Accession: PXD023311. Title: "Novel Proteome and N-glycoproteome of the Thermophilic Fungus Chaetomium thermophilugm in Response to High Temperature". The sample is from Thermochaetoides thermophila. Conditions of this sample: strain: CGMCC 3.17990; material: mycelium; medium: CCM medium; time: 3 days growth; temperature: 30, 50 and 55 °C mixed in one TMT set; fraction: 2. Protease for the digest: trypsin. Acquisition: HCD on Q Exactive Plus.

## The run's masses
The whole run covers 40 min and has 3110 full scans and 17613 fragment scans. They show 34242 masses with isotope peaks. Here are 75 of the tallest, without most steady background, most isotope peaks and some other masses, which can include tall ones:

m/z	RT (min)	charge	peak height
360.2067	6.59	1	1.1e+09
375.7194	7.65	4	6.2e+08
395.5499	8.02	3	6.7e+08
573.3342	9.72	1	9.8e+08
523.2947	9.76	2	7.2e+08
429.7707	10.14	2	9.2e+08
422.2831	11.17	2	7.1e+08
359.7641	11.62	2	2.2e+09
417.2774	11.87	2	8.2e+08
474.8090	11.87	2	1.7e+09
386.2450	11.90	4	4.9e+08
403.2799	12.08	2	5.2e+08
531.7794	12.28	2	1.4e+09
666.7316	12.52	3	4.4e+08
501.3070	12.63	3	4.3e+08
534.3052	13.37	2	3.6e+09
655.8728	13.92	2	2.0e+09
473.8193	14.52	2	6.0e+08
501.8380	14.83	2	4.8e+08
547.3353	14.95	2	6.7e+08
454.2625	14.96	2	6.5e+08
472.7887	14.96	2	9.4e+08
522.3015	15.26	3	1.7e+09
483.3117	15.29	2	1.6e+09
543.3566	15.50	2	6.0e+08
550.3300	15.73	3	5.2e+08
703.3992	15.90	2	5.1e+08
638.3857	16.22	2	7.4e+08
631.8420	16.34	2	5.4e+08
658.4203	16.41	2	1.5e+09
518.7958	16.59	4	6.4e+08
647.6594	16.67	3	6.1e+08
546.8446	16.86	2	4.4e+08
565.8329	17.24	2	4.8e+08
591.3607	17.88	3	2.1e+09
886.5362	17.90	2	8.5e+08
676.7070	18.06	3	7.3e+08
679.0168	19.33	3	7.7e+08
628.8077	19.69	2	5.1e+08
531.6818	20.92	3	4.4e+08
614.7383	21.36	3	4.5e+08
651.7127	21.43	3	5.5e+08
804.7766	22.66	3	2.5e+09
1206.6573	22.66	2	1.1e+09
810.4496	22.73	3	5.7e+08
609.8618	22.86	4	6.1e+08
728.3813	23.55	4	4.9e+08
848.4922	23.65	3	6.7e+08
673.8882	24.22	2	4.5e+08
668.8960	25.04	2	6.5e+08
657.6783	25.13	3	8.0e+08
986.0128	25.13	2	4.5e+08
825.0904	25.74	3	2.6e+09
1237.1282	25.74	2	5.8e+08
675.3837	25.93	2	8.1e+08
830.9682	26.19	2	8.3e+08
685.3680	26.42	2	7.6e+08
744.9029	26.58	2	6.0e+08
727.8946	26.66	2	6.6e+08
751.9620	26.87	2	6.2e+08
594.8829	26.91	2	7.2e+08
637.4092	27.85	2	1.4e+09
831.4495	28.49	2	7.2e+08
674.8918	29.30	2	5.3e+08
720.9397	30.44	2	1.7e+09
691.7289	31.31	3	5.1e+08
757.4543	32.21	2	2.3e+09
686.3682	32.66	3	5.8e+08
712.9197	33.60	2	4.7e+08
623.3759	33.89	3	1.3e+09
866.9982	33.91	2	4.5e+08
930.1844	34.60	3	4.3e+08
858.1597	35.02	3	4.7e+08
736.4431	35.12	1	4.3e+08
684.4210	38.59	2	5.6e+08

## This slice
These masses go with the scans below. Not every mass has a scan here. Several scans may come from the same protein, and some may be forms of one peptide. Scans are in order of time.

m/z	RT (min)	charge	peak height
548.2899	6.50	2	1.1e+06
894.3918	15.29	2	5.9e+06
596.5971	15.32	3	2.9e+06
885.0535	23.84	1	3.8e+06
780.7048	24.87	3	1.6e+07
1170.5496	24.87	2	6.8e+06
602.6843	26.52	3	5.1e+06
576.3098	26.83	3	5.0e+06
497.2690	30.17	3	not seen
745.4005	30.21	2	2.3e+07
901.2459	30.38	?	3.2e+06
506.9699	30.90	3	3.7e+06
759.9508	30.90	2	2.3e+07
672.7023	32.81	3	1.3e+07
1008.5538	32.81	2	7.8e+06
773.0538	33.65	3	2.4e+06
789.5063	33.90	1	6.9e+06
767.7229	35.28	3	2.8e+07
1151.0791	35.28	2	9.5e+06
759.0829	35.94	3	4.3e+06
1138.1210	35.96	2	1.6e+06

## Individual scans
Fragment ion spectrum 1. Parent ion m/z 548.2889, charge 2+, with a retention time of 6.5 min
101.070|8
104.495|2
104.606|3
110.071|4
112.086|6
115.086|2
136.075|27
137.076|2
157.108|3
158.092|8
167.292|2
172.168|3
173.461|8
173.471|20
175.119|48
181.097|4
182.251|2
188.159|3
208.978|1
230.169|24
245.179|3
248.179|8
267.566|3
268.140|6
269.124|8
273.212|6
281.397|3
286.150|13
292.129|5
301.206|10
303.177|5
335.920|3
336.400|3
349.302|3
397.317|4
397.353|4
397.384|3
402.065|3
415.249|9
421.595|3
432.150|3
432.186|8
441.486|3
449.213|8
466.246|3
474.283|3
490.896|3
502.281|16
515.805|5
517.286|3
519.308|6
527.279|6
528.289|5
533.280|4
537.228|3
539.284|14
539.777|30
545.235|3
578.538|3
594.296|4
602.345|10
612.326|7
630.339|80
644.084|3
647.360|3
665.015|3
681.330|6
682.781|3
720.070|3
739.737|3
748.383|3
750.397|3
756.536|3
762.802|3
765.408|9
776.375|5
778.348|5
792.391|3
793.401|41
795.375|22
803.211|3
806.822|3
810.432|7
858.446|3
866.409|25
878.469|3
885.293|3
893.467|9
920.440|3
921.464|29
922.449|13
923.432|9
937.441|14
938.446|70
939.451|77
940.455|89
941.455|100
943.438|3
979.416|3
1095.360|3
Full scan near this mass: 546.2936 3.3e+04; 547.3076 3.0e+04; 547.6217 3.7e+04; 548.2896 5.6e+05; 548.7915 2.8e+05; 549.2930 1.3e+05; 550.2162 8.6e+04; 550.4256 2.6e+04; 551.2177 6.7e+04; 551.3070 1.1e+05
Suggested sequence: [TMT6plex]-ANSQYQR - 0.99
Protein: Glutamate--cysteine ligase (CTHT_0052390, G0SDN3, Chaetomium thermophilum)
Identified fragments:
* 175.119 = y1
* 303.177 = y2
* 594.296 = y4
* 681.330 = y5
* 795.375 = y6
* 301.206 = b1
* 415.249 = b2
* 502.281 = b3
* 630.339 = b4
* 793.401 = b5
* 921.464 = b6
* 157.108 = y1-H2O
* 158.092 = y1-NH3
* 286.150 = y2-NH3
* 449.213 = y3-NH3
* 778.348 = y6-NH3
* 612.326 = b4-H2O
* 776.375 = b5-NH3
* 273.212 = a1
* 474.283 = a3
* 602.345 = a4
* 765.408 = a5
* 893.467 = a6
* 539.284 = p-H2O 2+
* 539.777 = p-NH3 2+
* 101.070 = imm. Q
* 112.086 = imm. R-NH3
* 136.075 = imm. Y
* 230.169 = intact tag

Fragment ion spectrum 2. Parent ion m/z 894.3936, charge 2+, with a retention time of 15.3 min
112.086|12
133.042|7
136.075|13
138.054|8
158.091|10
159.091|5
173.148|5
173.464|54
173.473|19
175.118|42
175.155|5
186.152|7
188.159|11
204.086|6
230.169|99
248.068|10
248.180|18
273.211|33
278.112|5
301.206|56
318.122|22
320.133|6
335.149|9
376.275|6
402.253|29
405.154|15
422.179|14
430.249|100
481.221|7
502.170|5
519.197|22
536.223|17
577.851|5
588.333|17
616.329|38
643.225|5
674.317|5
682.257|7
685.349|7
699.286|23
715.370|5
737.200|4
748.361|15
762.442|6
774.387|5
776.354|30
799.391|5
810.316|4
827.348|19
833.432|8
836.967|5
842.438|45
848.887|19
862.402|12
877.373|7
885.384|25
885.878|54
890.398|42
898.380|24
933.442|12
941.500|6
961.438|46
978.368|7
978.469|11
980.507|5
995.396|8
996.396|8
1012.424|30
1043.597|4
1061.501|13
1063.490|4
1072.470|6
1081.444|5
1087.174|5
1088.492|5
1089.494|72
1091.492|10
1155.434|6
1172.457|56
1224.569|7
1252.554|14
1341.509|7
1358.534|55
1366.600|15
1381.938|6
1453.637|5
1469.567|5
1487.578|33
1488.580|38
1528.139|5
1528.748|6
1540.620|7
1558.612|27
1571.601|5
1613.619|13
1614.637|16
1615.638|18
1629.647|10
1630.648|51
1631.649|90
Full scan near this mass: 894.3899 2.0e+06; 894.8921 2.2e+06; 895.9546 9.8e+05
Suggested sequence: [TMT6plex]-AEWC[Carbamidomethyl]NAQYNSC[Carbamidomethyl]R - 0.99
Protein: DUF7707 domain-containing protein (CTHT_0053340, G0SDX5, Chaetomium thermophilum)
Identified fragments:
* 175.118 = y1
* 335.149 = y2
* 422.179 = y3
* 536.223 = y4
* 699.286 = y5
* 827.348 = y6
* 898.380 = y7
* 1012.424 = y8
* 1172.457 = y9
* 1358.534 = y10
* 1487.578 = y11
* 301.206 = b1
* 430.249 = b2
* 616.329 = b3
* 776.354 = b4
* 890.398 = b5
* 961.438 = b6
* 1089.494 = b7
* 1252.554 = b8
* 1366.600 = b9
* 1453.637 = b10
* 158.091 = y1-NH3
* 318.122 = y2-NH3
* 405.154 = y3-NH3
* 519.197 = y4-NH3
* 682.257 = y5-NH3
* 810.316 = y6-NH3
* 995.396 = y8-NH3
* 1155.434 = y9-NH3
* 1341.509 = y10-NH3
* 1469.567 = y11-H2O
* 1072.470 = b7-NH3
* 273.211 = a1
* 402.253 = a2
* 588.333 = a3
* 748.361 = a4
* 862.402 = a5
* 933.442 = a6
* 1061.501 = a7
* 1224.569 = a8
* 885.384 = p-H2O 2+
* 885.878 = p-NH3 2+
* 248.068 = int SC[Carbamidomethyl]
* 278.112 = int YN
* 112.086 = imm. R-NH3
* 133.042 = imm. C(cam)
* 136.075 = imm. Y
* 159.091 = imm. W
* 230.169 = intact tag
* 996.396 = y8-NH3 iso1
* 1488.580 = y11 iso1

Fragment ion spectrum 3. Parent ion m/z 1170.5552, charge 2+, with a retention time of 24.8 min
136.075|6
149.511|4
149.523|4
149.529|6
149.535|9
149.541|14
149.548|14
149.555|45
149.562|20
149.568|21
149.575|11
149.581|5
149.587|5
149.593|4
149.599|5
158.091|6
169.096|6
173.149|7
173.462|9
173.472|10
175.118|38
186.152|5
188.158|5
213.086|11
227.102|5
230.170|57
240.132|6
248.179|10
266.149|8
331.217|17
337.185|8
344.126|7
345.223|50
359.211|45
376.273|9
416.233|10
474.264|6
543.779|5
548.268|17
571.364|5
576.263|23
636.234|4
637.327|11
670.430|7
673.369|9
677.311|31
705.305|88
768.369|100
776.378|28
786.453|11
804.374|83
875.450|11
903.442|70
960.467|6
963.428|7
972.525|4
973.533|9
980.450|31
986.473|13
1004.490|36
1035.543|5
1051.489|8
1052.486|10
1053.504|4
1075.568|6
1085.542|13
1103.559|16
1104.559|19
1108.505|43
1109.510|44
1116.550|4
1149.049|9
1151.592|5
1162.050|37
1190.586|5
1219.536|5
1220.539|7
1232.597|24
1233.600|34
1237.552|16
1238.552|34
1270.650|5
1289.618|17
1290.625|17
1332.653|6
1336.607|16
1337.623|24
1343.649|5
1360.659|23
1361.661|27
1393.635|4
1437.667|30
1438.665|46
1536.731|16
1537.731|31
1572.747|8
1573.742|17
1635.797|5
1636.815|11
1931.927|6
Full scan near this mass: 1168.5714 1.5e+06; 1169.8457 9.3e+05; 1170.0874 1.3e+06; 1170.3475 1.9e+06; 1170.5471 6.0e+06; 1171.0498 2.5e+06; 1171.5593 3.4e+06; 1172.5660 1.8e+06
Suggested sequence: [TMT6plex]-EGC[Carbamidomethyl]EVVTVEGAPDMYEGLR - 0.99
Protein: amidase (CTHT_0059210, G0SD75, Chaetomium thermophilum)
Identified fragments:
* 175.118 = y1
* 345.223 = y3
* 474.264 = y4
* 637.327 = y5
* 768.369 = y6
* 980.450 = y8
* 1051.489 = y9
* 1108.505 = y10
* 1237.552 = y11
* 1336.607 = y12
* 1437.667 = y13
* 1536.731 = y14
* 1635.797 = y15
* 359.211 = b1
* 416.233 = b2
* 576.263 = b3
* 705.305 = b4
* 804.374 = b5
* 903.442 = b6
* 1004.490 = b7
* 1103.559 = b8
* 1232.597 = b9
* 1289.618 = b10
* 1360.659 = b11
* 1572.747 = b13
* 158.091 = y1-NH3
* 963.428 = y8-NH3
* 1219.536 = y11-H2O
* 986.473 = b7-H2O
* 1085.542 = b8-H2O
* 331.217 = a1
* 548.268 = a3
* 677.311 = a4
* 776.378 = a5
* 875.450 = a6
* 1075.568 = a8
* 1162.050 = p-NH3 2+
* 169.096 = int AP
* 213.086 = int PD
* 344.126 = int PDM
* 636.234 = int PDMYE
* 136.075 = imm. Y
* 230.170 = intact tag
* 1052.486 = y9 iso1
* 1104.559 = b8 iso1
* 1109.510 = y10 iso1
* 1220.539 = y11-H2O iso1
* 1233.600 = b9 iso1
* 1290.625 = b10 iso1
* 1361.661 = b11 iso1
* 1438.665 = y13 iso1

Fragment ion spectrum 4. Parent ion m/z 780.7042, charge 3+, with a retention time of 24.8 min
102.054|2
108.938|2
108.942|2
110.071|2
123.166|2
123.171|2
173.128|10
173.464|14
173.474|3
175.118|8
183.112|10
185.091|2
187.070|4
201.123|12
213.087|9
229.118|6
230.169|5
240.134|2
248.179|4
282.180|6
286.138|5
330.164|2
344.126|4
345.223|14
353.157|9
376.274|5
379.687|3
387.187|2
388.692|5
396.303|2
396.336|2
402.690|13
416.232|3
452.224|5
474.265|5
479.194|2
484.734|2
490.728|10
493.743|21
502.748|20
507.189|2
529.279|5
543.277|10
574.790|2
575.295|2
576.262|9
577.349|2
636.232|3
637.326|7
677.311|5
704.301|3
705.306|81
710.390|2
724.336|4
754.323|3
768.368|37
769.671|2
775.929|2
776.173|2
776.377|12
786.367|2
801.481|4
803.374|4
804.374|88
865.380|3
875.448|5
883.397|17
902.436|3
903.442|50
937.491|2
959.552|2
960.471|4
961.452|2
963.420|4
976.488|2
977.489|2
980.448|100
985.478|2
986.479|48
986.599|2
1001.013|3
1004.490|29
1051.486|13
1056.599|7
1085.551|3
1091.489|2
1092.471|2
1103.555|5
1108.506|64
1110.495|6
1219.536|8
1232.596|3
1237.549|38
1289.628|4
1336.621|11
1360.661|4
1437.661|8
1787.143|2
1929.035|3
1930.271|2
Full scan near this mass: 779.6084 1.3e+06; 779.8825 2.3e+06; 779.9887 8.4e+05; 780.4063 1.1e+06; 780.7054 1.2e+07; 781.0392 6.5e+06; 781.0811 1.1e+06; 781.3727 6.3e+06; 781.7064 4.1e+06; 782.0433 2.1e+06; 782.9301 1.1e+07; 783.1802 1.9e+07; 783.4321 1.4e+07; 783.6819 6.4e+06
Same neutral mass as scan 3, in a different charge state and at about the same time. Recurring here: that scan's y5, y6, y8, y9, y10, y11, y12 and y13.
Suggested sequence: [TMT6plex]-EGC[Carbamidomethyl]EVVTVEGAPDMYEGLR - 0.99
Protein: amidase (CTHT_0059210, G0SD75, Chaetomium thermophilum)
Identified fragments:
* 175.118 = y1
* 345.223 = y3
* 474.265 = y4
* 637.326 = y5
* 768.368 = y6
* 883.397 = y7
* 980.448 = y8
* 490.728 = y8 2+
* 1051.486 = y9
* 1108.506 = y10
* 1237.549 = y11
* 1336.621 = y12
* 1437.661 = y13
* 416.232 = b2
* 576.262 = b3
* 705.306 = b4
* 804.374 = b5
* 903.442 = b6
* 1004.490 = b7
* 1103.555 = b8
* 1232.596 = b9
* 1289.628 = b10
* 1360.661 = b11
* 865.380 = y7-H2O
* 963.420 = y8-NH3
* 1091.489 = y10-NH3
* 1219.536 = y11-H2O
* 786.367 = b5-H2O
* 986.479 = b7-H2O
* 1085.551 = b8-H2O
* 677.311 = a4
* 776.377 = a5
* 875.448 = a6
* 976.488 = a7
* 173.128 = int VT-CO
* 183.112 = int VT-H2O
* 185.091 = int PD-CO
* 187.070 = int EG
* 201.123 = int VT
* 213.087 = int PD
* 229.118 = int EV
* 286.138 = int VEG
* 330.164 = int TVE
* 344.126 = int PDM
* 387.187 = int TVEG
* 507.189 = int PDMY
* 636.232 = int PDMYE
* 102.054 = imm. E
* 230.169 = intact tag
* 977.489 = a7 iso1

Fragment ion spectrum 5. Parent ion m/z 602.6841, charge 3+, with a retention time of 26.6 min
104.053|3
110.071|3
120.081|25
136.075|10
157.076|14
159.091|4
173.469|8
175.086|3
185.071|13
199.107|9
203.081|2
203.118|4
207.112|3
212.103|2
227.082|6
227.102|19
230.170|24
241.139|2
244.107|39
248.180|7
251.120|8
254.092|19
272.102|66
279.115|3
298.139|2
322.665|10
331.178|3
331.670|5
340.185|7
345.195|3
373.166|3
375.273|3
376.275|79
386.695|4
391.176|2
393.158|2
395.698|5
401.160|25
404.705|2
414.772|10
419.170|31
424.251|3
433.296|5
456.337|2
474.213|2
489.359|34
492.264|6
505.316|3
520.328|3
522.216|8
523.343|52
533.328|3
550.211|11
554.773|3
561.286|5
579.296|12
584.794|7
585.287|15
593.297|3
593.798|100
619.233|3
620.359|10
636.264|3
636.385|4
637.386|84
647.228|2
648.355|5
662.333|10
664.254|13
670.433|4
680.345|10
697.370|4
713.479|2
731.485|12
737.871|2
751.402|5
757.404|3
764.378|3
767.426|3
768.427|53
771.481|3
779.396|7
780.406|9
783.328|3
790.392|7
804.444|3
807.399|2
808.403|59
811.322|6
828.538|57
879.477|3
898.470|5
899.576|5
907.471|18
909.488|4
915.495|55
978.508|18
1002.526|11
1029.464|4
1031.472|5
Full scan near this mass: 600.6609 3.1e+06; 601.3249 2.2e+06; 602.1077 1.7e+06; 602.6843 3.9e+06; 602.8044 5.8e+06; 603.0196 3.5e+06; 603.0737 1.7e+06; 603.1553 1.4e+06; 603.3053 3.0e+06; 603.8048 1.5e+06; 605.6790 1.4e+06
Suggested sequence: [TMT6plex]-DFSTQVAPEILK[TMT6plex] - 0.99
Protein: Importin N-terminal domain-containing protein (CTHT_0011710, G0S0Y8, Chaetomium thermophilum)
Identified fragments:
* 376.275 = y1
* 489.359 = y2
* 731.485 = y4
* 828.538 = y5
* 414.772 = y5 2+
* 899.576 = y6
* 345.195 = b1
* 492.264 = b2
* 579.296 = b3
* 680.345 = b4
* 808.403 = b5
* 907.471 = b6
* 978.508 = b7
* 713.479 = y4-H2O
* 561.286 = b3-H2O
* 662.333 = b4-H2O
* 790.392 = b5-H2O
* 780.406 = a5
* 879.477 = a6
* 298.139 = int APE
* 340.185 = int PEI
* 120.081 = imm. F
* 230.170 = intact tag

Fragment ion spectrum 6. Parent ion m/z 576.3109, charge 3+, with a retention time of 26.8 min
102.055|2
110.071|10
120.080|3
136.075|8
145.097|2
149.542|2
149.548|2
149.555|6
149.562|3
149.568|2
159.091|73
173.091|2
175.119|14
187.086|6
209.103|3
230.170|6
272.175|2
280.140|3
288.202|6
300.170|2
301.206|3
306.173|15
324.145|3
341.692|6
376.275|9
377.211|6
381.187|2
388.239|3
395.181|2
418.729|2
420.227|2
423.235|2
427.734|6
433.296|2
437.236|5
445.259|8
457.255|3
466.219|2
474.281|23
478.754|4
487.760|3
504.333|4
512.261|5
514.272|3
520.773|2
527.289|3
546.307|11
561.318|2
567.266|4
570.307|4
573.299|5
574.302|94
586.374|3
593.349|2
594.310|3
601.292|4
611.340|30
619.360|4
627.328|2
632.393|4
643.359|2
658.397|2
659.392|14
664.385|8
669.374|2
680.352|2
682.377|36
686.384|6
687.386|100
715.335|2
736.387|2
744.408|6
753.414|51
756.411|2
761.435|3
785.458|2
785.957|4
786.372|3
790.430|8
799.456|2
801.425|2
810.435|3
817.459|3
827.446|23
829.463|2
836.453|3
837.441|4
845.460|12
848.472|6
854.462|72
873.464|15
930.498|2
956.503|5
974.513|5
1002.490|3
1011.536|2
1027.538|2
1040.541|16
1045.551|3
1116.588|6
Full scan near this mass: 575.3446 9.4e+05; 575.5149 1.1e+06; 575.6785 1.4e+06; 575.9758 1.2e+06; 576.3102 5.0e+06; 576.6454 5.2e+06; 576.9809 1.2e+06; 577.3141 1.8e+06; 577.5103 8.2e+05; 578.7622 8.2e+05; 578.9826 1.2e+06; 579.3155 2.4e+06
Suggested sequence: [TMT6plex]-ASGELWTAAHWIR - 0.99
Protein: Glutamate--cysteine ligase (CTHT_0052390, G0SDN3, Chaetomium thermophilum)
Identified fragments:
* 175.119 = y1
* 288.202 = y2
* 474.281 = y3
* 611.340 = y4
* 306.173 = y4 2+
* 682.377 = y5
* 341.692 = y5 2+
* 753.414 = y6
* 377.211 = y6 2+
* 854.462 = y7
* 427.734 = y7 2+
* 1040.541 = y8
* 520.773 = y8 2+
* 301.206 = b1
* 388.239 = b2
* 445.259 = b3
* 574.302 = b4
* 687.386 = b5
* 873.464 = b6
* 974.513 = b7
* 1045.551 = b8
* 1116.588 = b9
* 627.328 = b10 2+
* 457.255 = y3-NH3
* 594.310 = y4-NH3
* 736.387 = y6-NH3
* 836.453 = y7-H2O
* 837.441 = y7-NH3
* 418.729 = y7-H2O 2+
* 512.261 = y8-NH3 2+
* 669.374 = b5-H2O
* 956.503 = b7-H2O
* 1027.538 = b8-H2O
* 546.307 = a4
* 659.392 = a5
* 570.307 = p-H2O 3+
* 145.097 = int TA-CO
* 173.091 = int TA
* 209.103 = int AH
* 272.175 = int LW-CO
* 280.140 = int AAH
* 300.170 = int LW
* 324.145 = int HW
* 381.187 = int TAAH
* 395.181 = int AHW
* 466.219 = int AAHW
* 102.055 = imm. E
* 110.071 = imm. H
* 159.091 = imm. W
* 230.170 = intact tag

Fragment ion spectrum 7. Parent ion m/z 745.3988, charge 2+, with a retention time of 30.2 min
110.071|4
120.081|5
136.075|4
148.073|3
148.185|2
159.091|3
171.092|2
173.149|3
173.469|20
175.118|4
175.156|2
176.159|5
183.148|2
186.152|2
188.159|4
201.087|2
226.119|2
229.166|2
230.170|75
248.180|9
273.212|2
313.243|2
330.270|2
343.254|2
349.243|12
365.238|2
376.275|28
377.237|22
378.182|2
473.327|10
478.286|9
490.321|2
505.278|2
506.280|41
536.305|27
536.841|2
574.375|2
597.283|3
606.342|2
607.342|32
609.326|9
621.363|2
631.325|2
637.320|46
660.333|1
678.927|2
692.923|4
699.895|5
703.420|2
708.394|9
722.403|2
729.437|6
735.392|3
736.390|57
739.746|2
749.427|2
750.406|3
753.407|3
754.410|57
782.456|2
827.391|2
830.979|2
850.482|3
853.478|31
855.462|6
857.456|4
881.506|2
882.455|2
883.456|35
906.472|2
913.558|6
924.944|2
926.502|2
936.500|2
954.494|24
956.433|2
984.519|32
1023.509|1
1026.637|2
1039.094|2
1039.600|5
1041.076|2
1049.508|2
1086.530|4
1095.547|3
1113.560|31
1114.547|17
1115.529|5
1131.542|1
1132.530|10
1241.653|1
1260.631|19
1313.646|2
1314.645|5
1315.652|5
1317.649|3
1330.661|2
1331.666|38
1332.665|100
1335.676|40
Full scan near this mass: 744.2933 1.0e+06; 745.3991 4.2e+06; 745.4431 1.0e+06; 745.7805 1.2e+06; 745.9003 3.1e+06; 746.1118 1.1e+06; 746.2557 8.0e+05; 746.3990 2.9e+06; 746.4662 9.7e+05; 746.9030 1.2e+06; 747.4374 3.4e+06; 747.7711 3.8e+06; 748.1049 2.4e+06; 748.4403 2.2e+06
Suggested sequence: [TMT6plex]-FEMVFAC[Carbamidomethyl]K[TMT6plex] - 0.99
Protein: CHY-type domain-containing protein (CTHT_0069860, G0SHF7, Chaetomium thermophilum)
Identified fragments:
* 376.275 = y1
* 536.305 = y2
* 607.342 = y3
* 754.410 = y4
* 853.478 = y5
* 984.519 = y6
* 1113.560 = y7
* 377.237 = b1
* 506.280 = b2
* 637.320 = b3
* 736.390 = b4
* 883.456 = b5
* 954.494 = b6
* 1095.547 = y7-H2O
* 349.243 = a1
* 478.286 = a2
* 609.326 = a3
* 708.394 = a4
* 855.462 = a5
* 926.502 = a6
* 378.182 = int MVF
* 120.081 = imm. F
* 230.170 = intact tag

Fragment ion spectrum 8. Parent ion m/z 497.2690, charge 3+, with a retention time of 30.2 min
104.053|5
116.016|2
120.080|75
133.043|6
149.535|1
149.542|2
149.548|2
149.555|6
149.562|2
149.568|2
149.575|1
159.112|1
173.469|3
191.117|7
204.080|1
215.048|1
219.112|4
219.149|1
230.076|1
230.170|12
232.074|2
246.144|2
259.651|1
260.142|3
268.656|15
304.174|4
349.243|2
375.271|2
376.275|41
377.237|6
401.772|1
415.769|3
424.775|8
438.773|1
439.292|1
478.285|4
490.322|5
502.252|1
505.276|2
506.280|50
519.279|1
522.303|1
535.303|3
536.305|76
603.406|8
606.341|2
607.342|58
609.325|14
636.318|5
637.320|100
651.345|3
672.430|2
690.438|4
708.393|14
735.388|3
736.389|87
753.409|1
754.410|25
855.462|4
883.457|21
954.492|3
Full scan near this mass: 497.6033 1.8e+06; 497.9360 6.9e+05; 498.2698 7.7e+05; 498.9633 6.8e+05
Same neutral mass as scan 7, in a different charge state and at about the same time. Recurring here: that scan's b3, b4, b5, b6, y1, y2, y3 and y4.
Suggested sequence: [TMT6plex]-FEMVFAC[Carbamidomethyl]K[TMT6plex] - 0.99
Protein: CHY-type domain-containing protein (CTHT_0069860, G0SHF7, Chaetomium thermophilum)
Identified fragments:
* 376.275 = y1
* 536.305 = y2
* 268.656 = y2 2+
* 607.342 = y3
* 304.174 = y3 2+
* 754.410 = y4
* 377.237 = b1
* 506.280 = b2
* 637.320 = b3
* 736.389 = b4
* 883.457 = b5
* 954.492 = b6
* 519.279 = y2-NH3
* 260.142 = y2-NH3 2+
* 349.243 = a1
* 478.285 = a2
* 609.325 = a3
* 708.393 = a4
* 855.462 = a5
* 191.117 = int FA-CO
* 204.080 = int AC[Carbamidomethyl]-CO
* 219.112 = int FA
* 232.074 = int AC[Carbamidomethyl]
* 104.053 = imm. M
* 120.080 = imm. F
* 133.043 = imm. C(cam)
* 230.170 = intact tag

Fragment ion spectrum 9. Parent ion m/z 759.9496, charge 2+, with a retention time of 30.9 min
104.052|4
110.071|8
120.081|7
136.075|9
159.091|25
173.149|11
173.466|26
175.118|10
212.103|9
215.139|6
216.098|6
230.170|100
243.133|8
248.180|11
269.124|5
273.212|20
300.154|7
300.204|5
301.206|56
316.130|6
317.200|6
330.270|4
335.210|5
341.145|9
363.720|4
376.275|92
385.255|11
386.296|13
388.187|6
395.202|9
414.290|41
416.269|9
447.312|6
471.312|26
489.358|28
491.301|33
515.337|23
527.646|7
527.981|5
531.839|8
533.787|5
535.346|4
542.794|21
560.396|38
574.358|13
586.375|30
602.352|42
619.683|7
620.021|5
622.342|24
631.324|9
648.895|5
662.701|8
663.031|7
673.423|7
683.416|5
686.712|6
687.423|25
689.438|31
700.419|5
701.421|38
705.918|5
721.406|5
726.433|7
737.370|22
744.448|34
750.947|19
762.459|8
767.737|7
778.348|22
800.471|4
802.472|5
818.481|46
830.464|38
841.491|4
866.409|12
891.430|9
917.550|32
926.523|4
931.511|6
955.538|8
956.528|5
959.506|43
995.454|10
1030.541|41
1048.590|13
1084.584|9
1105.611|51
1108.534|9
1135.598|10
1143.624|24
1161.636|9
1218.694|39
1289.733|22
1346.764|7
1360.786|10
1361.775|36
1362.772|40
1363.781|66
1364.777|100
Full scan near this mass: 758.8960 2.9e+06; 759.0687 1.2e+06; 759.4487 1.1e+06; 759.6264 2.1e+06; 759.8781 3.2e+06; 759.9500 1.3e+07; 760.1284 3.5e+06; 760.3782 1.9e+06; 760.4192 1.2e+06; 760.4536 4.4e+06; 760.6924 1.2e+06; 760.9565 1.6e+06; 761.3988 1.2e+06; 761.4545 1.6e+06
Suggested sequence: [TMT6plex]-ALGMVEEALK[TMT6plex] - 0.99
Protein: amidase (CTHT_0059210, G0SD75, Chaetomium thermophilum)
Identified fragments:
* 376.275 = y1
* 489.358 = y2
* 560.396 = y3
* 689.438 = y4
* 818.481 = y5
* 917.550 = y6
* 1048.590 = y7
* 1105.611 = y8
* 1218.694 = y9
* 301.206 = b1
* 414.290 = b2
* 471.312 = b3
* 602.352 = b4
* 701.421 = b5
* 830.464 = b6
* 959.506 = b7
* 1030.541 = b8
* 1143.624 = b9
* 800.471 = y5-H2O
* 683.416 = b5-H2O
* 273.212 = a1
* 386.296 = a2
* 574.358 = a4
* 673.423 = a5
* 802.472 = a6
* 931.511 = a7
* 750.947 = p-H2O 2+
* 104.052 = imm. M
* 230.170 = intact tag

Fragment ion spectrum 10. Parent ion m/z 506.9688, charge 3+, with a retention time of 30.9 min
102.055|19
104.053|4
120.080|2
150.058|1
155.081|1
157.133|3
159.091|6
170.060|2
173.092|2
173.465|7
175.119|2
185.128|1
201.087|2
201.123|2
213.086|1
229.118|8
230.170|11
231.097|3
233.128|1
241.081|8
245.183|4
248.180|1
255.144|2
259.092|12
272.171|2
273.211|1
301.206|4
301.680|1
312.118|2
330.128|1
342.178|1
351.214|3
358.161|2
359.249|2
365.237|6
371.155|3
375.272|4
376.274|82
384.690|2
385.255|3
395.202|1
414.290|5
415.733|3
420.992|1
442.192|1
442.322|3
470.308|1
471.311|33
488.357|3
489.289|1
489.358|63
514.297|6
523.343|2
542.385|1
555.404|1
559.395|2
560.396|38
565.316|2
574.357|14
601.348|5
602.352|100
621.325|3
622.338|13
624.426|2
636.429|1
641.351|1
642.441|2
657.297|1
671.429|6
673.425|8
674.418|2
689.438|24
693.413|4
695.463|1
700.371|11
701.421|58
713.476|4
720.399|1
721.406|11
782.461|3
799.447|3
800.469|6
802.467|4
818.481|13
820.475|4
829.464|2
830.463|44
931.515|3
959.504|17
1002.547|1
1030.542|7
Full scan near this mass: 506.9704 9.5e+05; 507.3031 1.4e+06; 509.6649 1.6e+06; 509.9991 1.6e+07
The same neutral mass as scan 9, at another charge and at about the same time. Recurring here: scan 9's b6, b7, b8, y1, y2, y3, y4 and y5.
Suggested sequence: [TMT6plex]-ALGMVEEALK[TMT6plex] - 0.99
Protein: amidase (CTHT_0059210, G0SD75, Chaetomium thermophilum)
Identified fragments:
* 376.274 = y1
* 489.358 = y2
* 245.183 = y2 2+
* 560.396 = y3
* 689.438 = y4
* 818.481 = y5
* 301.206 = b1
* 414.290 = b2
* 471.311 = b3
* 602.352 = b4
* 701.421 = b5
* 830.463 = b6
* 959.504 = b7
* 1030.542 = b8
* 359.249 = y1-NH3
* 542.385 = y3-H2O
* 671.429 = y4-H2O
* 800.469 = y5-H2O
* 273.211 = a1
* 574.357 = a4
* 673.425 = a5
* 802.467 = a6
* 931.515 = a7
* 1002.547 = a8
* 157.133 = int AL-CO
* 173.092 = int EA-CO
* 185.128 = int AL
* 201.087 = int EA
* 201.123 = int VE-CO
* 229.118 = int VE
* 231.097 = int EE-CO
* 241.081 = int EE-H2O
* 259.092 = int EE
* 312.118 = int EEA-H2O
* 330.128 = int EEA
* 358.161 = int VEE
* 102.055 = imm. E
* 104.053 = imm. M
* 230.170 = intact tag

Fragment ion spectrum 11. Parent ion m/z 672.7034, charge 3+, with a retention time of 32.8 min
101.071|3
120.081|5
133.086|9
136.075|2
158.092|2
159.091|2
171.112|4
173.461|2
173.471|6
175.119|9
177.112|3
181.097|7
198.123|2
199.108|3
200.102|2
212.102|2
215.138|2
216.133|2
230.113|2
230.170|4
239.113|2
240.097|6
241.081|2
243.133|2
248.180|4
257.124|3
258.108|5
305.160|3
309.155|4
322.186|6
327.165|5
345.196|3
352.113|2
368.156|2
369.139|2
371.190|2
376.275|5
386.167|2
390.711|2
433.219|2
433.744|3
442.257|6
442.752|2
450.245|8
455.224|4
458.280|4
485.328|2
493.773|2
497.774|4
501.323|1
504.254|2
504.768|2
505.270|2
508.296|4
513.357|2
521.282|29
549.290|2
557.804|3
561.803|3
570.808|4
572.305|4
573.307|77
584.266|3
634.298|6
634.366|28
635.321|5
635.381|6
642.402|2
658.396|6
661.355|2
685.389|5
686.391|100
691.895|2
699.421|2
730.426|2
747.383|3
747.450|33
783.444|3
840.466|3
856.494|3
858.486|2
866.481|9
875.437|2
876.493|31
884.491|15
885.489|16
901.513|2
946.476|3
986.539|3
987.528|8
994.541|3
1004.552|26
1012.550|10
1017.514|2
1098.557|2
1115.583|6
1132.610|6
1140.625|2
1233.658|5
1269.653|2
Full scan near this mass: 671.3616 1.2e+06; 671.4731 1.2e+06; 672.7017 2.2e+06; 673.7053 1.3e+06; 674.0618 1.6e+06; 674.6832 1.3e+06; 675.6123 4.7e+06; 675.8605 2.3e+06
Suggested sequence: [TMT6plex]-DLDLPTQQELLAQFR - 0.99
Protein: GB1/RHD3-type G domain-containing protein (SEY1, G0RYQ1, Chaetomium thermophilum)
Identified fragments:
* 175.119 = y1
* 322.186 = y2
* 450.245 = y3
* 521.282 = y4
* 634.366 = y5
* 747.450 = y6
* 876.493 = y7
* 1004.552 = y8
* 1132.610 = y9
* 1233.658 = y10
* 345.196 = b1
* 458.280 = b2
* 573.307 = b3
* 686.391 = b4
* 783.444 = b5
* 884.491 = b6
* 1012.550 = b7
* 1269.653 = b9
* 158.092 = y1-NH3
* 305.160 = y2-NH3
* 433.219 = y3-NH3
* 504.254 = y4-NH3
* 730.426 = y6-NH3
* 858.486 = y7-H2O
* 986.539 = y8-H2O
* 987.528 = y8-NH3
* 493.773 = y8-H2O 2+
* 1115.583 = y9-NH3
* 557.804 = y9-H2O 2+
* 866.481 = b6-H2O
* 994.541 = b7-H2O
* 658.396 = a4
* 856.494 = a6
* 171.112 = int PT-CO
* 181.097 = int PT-H2O
* 199.108 = int PT
* 200.102 = int AQ
* 212.102 = int TQ-H2O
* 215.138 = int EL-CO
* 230.113 = int TQ
* 240.097 = int QE-H2O
* 243.133 = int EL
* 257.124 = int QQ
* 258.108 = int QE
* 309.155 = int PTQ-H2O
* 327.165 = int PTQ
* 368.156 = int QQE-H2O
* 371.190 = int QEL
* 386.167 = int QQE
* 455.224 = int PTQQ
* 584.266 = int PTQQE
* 101.071 = imm. Q
* 120.081 = imm. F
* 230.170 = intact tag
* 885.489 = b6 iso1

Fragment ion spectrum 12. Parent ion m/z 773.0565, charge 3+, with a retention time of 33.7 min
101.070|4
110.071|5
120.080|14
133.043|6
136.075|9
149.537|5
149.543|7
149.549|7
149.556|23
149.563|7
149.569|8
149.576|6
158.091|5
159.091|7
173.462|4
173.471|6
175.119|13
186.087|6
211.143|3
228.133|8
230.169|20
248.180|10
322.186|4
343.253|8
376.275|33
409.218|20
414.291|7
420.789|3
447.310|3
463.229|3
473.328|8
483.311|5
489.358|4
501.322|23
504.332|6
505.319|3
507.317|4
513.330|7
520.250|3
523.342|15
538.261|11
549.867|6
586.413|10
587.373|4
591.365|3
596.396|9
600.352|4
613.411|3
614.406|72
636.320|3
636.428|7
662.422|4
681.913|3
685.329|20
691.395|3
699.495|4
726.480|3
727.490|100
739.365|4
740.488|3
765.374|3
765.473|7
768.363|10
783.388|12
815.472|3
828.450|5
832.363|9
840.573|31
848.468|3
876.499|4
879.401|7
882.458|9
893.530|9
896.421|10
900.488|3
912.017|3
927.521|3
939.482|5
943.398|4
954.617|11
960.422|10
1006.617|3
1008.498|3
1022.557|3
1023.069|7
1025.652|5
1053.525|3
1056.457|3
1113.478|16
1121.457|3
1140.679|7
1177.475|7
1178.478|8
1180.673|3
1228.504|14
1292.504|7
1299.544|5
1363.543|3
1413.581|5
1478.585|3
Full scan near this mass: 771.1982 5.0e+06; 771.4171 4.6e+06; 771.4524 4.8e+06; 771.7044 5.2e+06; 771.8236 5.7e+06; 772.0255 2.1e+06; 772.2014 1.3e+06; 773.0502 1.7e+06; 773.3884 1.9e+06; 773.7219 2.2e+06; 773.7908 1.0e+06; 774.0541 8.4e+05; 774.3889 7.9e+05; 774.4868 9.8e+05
Suggested sequence: [TMT6plex]-LASLLLNADGC[Carbamidomethyl]QM[Oxidation]FESFR - 0.99
Protein: amidase (CTHT_0059210, G0SD75, Chaetomium thermophilum)
Identified fragments:
* 175.119 = y1
* 322.186 = y2
* 409.218 = y3
* 538.261 = y4
* 685.329 = y5
* 832.363 = y6
* 960.422 = y7
* 1177.475 = y9
* 1292.504 = y10
* 1363.543 = y11
* 343.253 = b1
* 414.291 = b2
* 501.322 = b3
* 614.406 = b4
* 727.490 = b5
* 840.573 = b6
* 954.617 = b7
* 1025.652 = b8
* 1140.679 = b9
* 158.091 = y1-NH3
* 520.250 = y4-H2O
* 768.363 = y6-CH4SO
* 896.421 = y7-CH4SO
* 943.398 = y7-NH3
* 1056.457 = y8-CH4SO
* 1113.478 = y9-CH4SO
* 1228.504 = y10-CH4SO
* 1299.544 = y11-CH4SO
* 1413.581 = y12-CH4SO
* 483.311 = b3-H2O
* 596.396 = b4-H2O
* 1180.673 = b10-NH3
* 473.328 = a3
* 586.413 = a4
* 699.495 = a5
* 186.087 = int NA
* 228.133 = int LN
* 101.070 = imm. Q
* 120.080 = imm. F
* 133.043 = imm. C(cam)
* 230.169 = intact tag
* 1178.478 = y9 iso1
Further peaks fit a co-eluting peptide: [TMT6plex]-MSSTFVGNSTAIQELFK[TMT6plex] (3+, m/z 773.42): y1 376.275, y2 523.342, b4 636.320, y3 636.428, y4 765.473, b5 783.388, b6 882.458, y5 893.530, b7 939.482, y6 1006.617, b8 1053.525

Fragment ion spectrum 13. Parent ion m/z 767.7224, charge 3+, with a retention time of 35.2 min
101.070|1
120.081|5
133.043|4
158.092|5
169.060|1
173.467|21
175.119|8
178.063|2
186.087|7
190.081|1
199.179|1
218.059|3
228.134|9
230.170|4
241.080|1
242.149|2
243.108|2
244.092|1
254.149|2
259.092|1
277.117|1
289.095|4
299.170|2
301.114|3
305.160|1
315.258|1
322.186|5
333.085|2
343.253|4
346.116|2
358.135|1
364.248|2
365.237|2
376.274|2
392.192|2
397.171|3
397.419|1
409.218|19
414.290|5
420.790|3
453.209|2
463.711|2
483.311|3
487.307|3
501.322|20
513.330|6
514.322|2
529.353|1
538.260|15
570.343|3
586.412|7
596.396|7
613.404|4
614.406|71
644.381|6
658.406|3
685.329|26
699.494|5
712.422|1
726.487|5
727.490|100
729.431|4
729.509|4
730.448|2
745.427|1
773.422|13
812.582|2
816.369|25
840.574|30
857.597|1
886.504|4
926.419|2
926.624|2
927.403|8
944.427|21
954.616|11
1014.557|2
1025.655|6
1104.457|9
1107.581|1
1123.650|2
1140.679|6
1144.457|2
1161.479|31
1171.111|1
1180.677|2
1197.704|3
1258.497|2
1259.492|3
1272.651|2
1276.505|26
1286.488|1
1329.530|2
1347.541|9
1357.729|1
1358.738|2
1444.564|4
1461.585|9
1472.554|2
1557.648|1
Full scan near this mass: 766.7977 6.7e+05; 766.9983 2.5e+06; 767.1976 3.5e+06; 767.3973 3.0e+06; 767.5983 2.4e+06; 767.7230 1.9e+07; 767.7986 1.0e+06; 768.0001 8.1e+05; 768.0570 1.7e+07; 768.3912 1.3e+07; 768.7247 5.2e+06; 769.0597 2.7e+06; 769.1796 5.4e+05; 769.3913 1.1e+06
Relative to scan 12, this peptide measures about 16.00 Da lighter. The peaks in common include scan 12's b7, b8, b9, y1, y2, y3, y4 and y5. Moved by the same mass: that scan's y6 to 816.369, y7 to 944.427, y9 to 1161.479, y10 to 1276.505, y11 to 1347.541.
Suggested sequence: [TMT6plex]-LASLLLNADGC[Carbamidomethyl]QMFESFR - 0.99
Protein: amidase (CTHT_0059210, G0SD75, Chaetomium thermophilum)
Identified fragments:
* 175.119 = y1
* 322.186 = y2
* 409.218 = y3
* 538.260 = y4
* 685.329 = y5
* 816.369 = y6
* 944.427 = y7
* 1104.457 = y8
* 1161.479 = y9
* 1276.505 = y10
* 1347.541 = y11
* 1461.585 = y12
* 343.253 = b1
* 414.290 = b2
* 501.322 = b3
* 614.406 = b4
* 727.490 = b5
* 840.574 = b6
* 954.616 = b7
* 1025.655 = b8
* 1140.679 = b9
* 1197.704 = b10
* 1357.729 = b11
* 158.092 = y1-NH3
* 305.160 = y2-NH3
* 392.192 = y3-NH3
* 926.419 = y7-H2O
* 927.403 = y7-NH3
* 463.711 = y7-H2O 2+
* 1144.457 = y9-NH3
* 1258.497 = y10-H2O
* 1329.530 = y11-H2O
* 1444.564 = y12-NH3
* 1557.648 = y13-NH3
* 483.311 = b3-H2O
* 596.396 = b4-H2O
* 1123.650 = b9-NH3
* 1180.677 = b10-NH3
* 315.258 = a1
* 586.412 = a4
* 699.494 = a5
* 812.582 = a6
* 926.624 = a7
* 186.087 = int NA
* 218.059 = int GC[Carbamidomethyl]
* 228.134 = int LN
* 244.092 = int ADG
* 277.117 = int FE
* 289.095 = int C[Carbamidomethyl]Q
* 299.170 = int LNA
* 301.114 = int NAD
* 333.085 = int DGC[Carbamidomethyl]
* 346.116 = int GC[Carbamidomethyl]Q
* 358.135 = int NADG
* 101.070 = imm. Q
* 120.081 = imm. F
* 133.043 = imm. C(cam)
* 230.170 = intact tag
* 1259.492 = y10-H2O iso1
* 1358.738 = b11 iso1

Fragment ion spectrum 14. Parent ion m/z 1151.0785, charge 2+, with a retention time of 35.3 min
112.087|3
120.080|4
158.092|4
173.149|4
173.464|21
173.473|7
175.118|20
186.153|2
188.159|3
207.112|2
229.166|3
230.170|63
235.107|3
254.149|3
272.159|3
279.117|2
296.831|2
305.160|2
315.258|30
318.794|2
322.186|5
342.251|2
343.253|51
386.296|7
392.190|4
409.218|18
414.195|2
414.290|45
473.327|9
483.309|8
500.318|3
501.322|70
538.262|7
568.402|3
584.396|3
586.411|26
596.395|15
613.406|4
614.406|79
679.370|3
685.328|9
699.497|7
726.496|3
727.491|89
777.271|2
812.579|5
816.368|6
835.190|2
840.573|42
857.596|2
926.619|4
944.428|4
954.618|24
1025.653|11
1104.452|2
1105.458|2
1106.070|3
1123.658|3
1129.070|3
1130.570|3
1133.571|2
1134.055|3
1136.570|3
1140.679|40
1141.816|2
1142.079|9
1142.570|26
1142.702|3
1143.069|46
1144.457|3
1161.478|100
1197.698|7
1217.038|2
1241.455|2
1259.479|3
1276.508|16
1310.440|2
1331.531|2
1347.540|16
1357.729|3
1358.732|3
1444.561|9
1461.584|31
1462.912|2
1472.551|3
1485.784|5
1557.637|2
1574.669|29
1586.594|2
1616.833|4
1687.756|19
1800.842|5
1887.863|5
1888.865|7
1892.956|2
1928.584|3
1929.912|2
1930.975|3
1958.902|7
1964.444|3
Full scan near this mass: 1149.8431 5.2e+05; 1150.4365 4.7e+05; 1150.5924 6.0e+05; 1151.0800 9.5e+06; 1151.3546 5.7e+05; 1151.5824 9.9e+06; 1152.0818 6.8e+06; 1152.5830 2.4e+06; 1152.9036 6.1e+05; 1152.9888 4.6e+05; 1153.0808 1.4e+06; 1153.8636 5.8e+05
The same neutral mass as scan 13, in a different charge state and at about the same time. Recurring here: that scan's y5, y6, y7, y8, y9, y10, y11 and y12.
Suggested sequence: [TMT6plex]-LASLLLNADGC[Carbamidomethyl]QMFESFR - 0.99
Protein: amidase (CTHT_0059210, G0SD75, Chaetomium thermophilum)
Identified fragments:
* 175.118 = y1
* 322.186 = y2
* 409.218 = y3
* 538.262 = y4
* 685.328 = y5
* 816.368 = y6
* 944.428 = y7
* 1104.452 = y8
* 1161.478 = y9
* 1276.508 = y10
* 1347.540 = y11
* 1461.584 = y12
* 1574.669 = y13
* 1687.756 = y14
* 1800.842 = y15
* 1887.863 = y16
* 1958.902 = y17
* 343.253 = b1
* 414.290 = b2
* 501.322 = b3
* 614.406 = b4
* 727.491 = b5
* 840.573 = b6
* 954.618 = b7
* 1025.653 = b8
* 1140.679 = b9
* 1197.698 = b10
* 1357.729 = b11
* 1485.784 = b12
* 1616.833 = b13
* 1892.956 = b15
* 158.092 = y1-NH3
* 305.160 = y2-NH3
* 392.190 = y3-NH3
* 1144.457 = y9-NH3
* 1259.479 = y10-NH3
* 1444.561 = y12-NH3
* 1557.637 = y13-NH3
* 483.309 = b3-H2O
* 596.395 = b4-H2O
* 1123.658 = b9-NH3
* 315.258 = a1
* 386.296 = a2
* 473.327 = a3
* 586.411 = a4
* 699.497 = a5
* 812.579 = a6
* 926.619 = a7
* 1142.079 = p-H2O 2+
* 1142.570 = p-NH3 2+
* 207.112 = int SF-CO
* 235.107 = int SF
* 254.149 = int ASL-H2O
* 272.159 = int ASL
* 279.117 = int MF
* 414.195 = int LNAD
* 112.087 = imm. R-NH3
* 120.080 = imm. F
* 230.170 = intact tag
* 1105.458 = y8 iso1
* 1143.069 = p-NH3 2+ iso1
* 1358.732 = b11 iso1
* 1888.865 = y16 iso1

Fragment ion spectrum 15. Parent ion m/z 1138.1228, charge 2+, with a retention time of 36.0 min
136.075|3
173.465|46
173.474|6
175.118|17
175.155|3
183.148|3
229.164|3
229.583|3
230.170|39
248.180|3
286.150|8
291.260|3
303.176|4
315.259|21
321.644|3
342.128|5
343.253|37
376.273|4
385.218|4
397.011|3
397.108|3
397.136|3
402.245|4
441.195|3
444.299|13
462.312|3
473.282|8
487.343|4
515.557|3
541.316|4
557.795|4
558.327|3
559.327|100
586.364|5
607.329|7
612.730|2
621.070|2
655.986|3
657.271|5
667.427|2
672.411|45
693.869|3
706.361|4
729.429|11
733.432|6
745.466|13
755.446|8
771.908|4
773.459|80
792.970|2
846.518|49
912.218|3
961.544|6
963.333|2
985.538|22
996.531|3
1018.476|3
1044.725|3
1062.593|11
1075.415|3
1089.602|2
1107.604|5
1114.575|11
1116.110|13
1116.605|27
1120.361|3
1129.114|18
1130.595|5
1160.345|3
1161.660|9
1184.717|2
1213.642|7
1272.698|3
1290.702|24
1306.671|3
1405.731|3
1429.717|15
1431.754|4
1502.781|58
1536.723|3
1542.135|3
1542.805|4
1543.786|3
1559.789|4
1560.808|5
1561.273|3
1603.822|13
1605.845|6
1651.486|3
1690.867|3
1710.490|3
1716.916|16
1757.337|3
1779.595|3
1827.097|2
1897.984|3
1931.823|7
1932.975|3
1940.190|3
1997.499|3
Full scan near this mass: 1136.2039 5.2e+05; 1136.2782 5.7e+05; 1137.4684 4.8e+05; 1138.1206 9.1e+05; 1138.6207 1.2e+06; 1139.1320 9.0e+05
Suggested sequence: [TMT6plex]-LTDLTPDEVTDLFLAVQR - 0.99
Protein: Bis(5'-adenosyl)-triphosphatase (CTHT_0032930, G0S5H0, Chaetomium thermophilum)
Identified fragments:
* 175.118 = y1
* 303.176 = y2
* 402.245 = y3
* 473.282 = y4
* 586.364 = y5
* 733.432 = y6
* 846.518 = y7
* 961.544 = y8
* 1062.593 = y9
* 1161.660 = y10
* 1290.702 = y11
* 1405.731 = y12
* 1502.781 = y13
* 1603.822 = y14
* 1716.916 = y15
* 1932.975 = y17
* 343.253 = b1
* 444.299 = b2
* 559.327 = b3
* 672.411 = b4
* 773.459 = b5
* 985.538 = b7
* 1114.575 = b8
* 1213.642 = b9
* 1429.717 = b11
* 1542.805 = b12
* 286.150 = y2-NH3
* 385.218 = y3-NH3
* 1272.698 = y11-H2O
* 541.316 = b3-H2O
* 755.446 = b5-H2O
* 315.259 = a1
* 745.466 = a5
* 1129.114 = p-H2O 2+
* 342.128 = int PDE
* 441.195 = int PDEV
* 657.271 = int PDEVTD
* 230.170 = intact tag

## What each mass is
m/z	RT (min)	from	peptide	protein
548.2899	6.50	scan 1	[TMT6plex]-ANSQYQR	Glutamate--cysteine ligase (G0SDN3)
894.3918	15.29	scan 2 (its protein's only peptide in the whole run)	[TMT6plex]-AEWC[Carbamidomethyl]NAQYNSC[Carbamidomethyl]R	DUF7707 domain-containing protein (G0SDX5) (rests on one peptide)
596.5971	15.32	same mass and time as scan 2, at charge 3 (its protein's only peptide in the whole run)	[TMT6plex]-AEWC[Carbamidomethyl]NAQYNSC[Carbamidomethyl]R	DUF7707 domain-containing protein (G0SDX5) (rests on one peptide)
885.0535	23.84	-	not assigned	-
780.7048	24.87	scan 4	[TMT6plex]-EGC[Carbamidomethyl]EVVTVEGAPDMYEGLR	amidase (G0SD75)
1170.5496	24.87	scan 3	[TMT6plex]-EGC[Carbamidomethyl]EVVTVEGAPDMYEGLR	amidase (G0SD75)
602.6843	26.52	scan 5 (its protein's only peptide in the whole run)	[TMT6plex]-DFSTQVAPEILK[TMT6plex]	Importin N-terminal domain-containing protein (G0S0Y8) (rests on one peptide)
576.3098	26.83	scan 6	[TMT6plex]-ASGELWTAAHWIR	Glutamate--cysteine ligase (G0SDN3)
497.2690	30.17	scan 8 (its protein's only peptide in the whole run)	[TMT6plex]-FEMVFAC[Carbamidomethyl]K[TMT6plex]	CHY-type domain-containing protein (G0SHF7) (rests on one peptide)
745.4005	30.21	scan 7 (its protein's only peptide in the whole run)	[TMT6plex]-FEMVFAC[Carbamidomethyl]K[TMT6plex]	CHY-type domain-containing protein (G0SHF7) (rests on one peptide)
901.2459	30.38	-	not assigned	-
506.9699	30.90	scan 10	[TMT6plex]-ALGMVEEALK[TMT6plex]	amidase (G0SD75)
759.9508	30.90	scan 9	[TMT6plex]-ALGMVEEALK[TMT6plex]	amidase (G0SD75)
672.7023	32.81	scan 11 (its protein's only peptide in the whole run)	[TMT6plex]-DLDLPTQQELLAQFR	SEY1 (rests on one peptide)
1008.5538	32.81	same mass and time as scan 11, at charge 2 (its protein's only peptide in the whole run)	[TMT6plex]-DLDLPTQQELLAQFR	SEY1 (rests on one peptide)
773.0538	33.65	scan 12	[TMT6plex]-LASLLLNADGC[Carbamidomethyl]QM[Oxidation]FESFR	amidase (G0SD75)
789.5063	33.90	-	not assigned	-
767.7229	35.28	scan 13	[TMT6plex]-LASLLLNADGC[Carbamidomethyl]QMFESFR	amidase (G0SD75)
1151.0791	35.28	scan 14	[TMT6plex]-LASLLLNADGC[Carbamidomethyl]QMFESFR	amidase (G0SD75)
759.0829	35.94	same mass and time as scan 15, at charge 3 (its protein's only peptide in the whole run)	[TMT6plex]-LTDLTPDEVTDLFLAVQR	Bis(5'-adenosyl)-triphosphatase (G0S5H0) (rests on one peptide)
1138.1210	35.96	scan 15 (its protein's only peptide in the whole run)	[TMT6plex]-LTDLTPDEVTDLFLAVQR	Bis(5'-adenosyl)-triphosphatase (G0S5H0) (rests on one peptide)

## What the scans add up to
- Scans 1 and 6: 2 peptides of Glutamate--cysteine ligase (CTHT_0052390, G0SDN3, Chaetomium thermophilum). These scans cover residues 594-600 and 656-668 of its 723 residues.
- Scans 3, 4, 9, 10, 12, 13 and 14: 3 peptides of amidase (CTHT_0059210, G0SD75, Chaetomium thermophilum). These scans cover residues 326-335 and 337-373 of its 561 residues.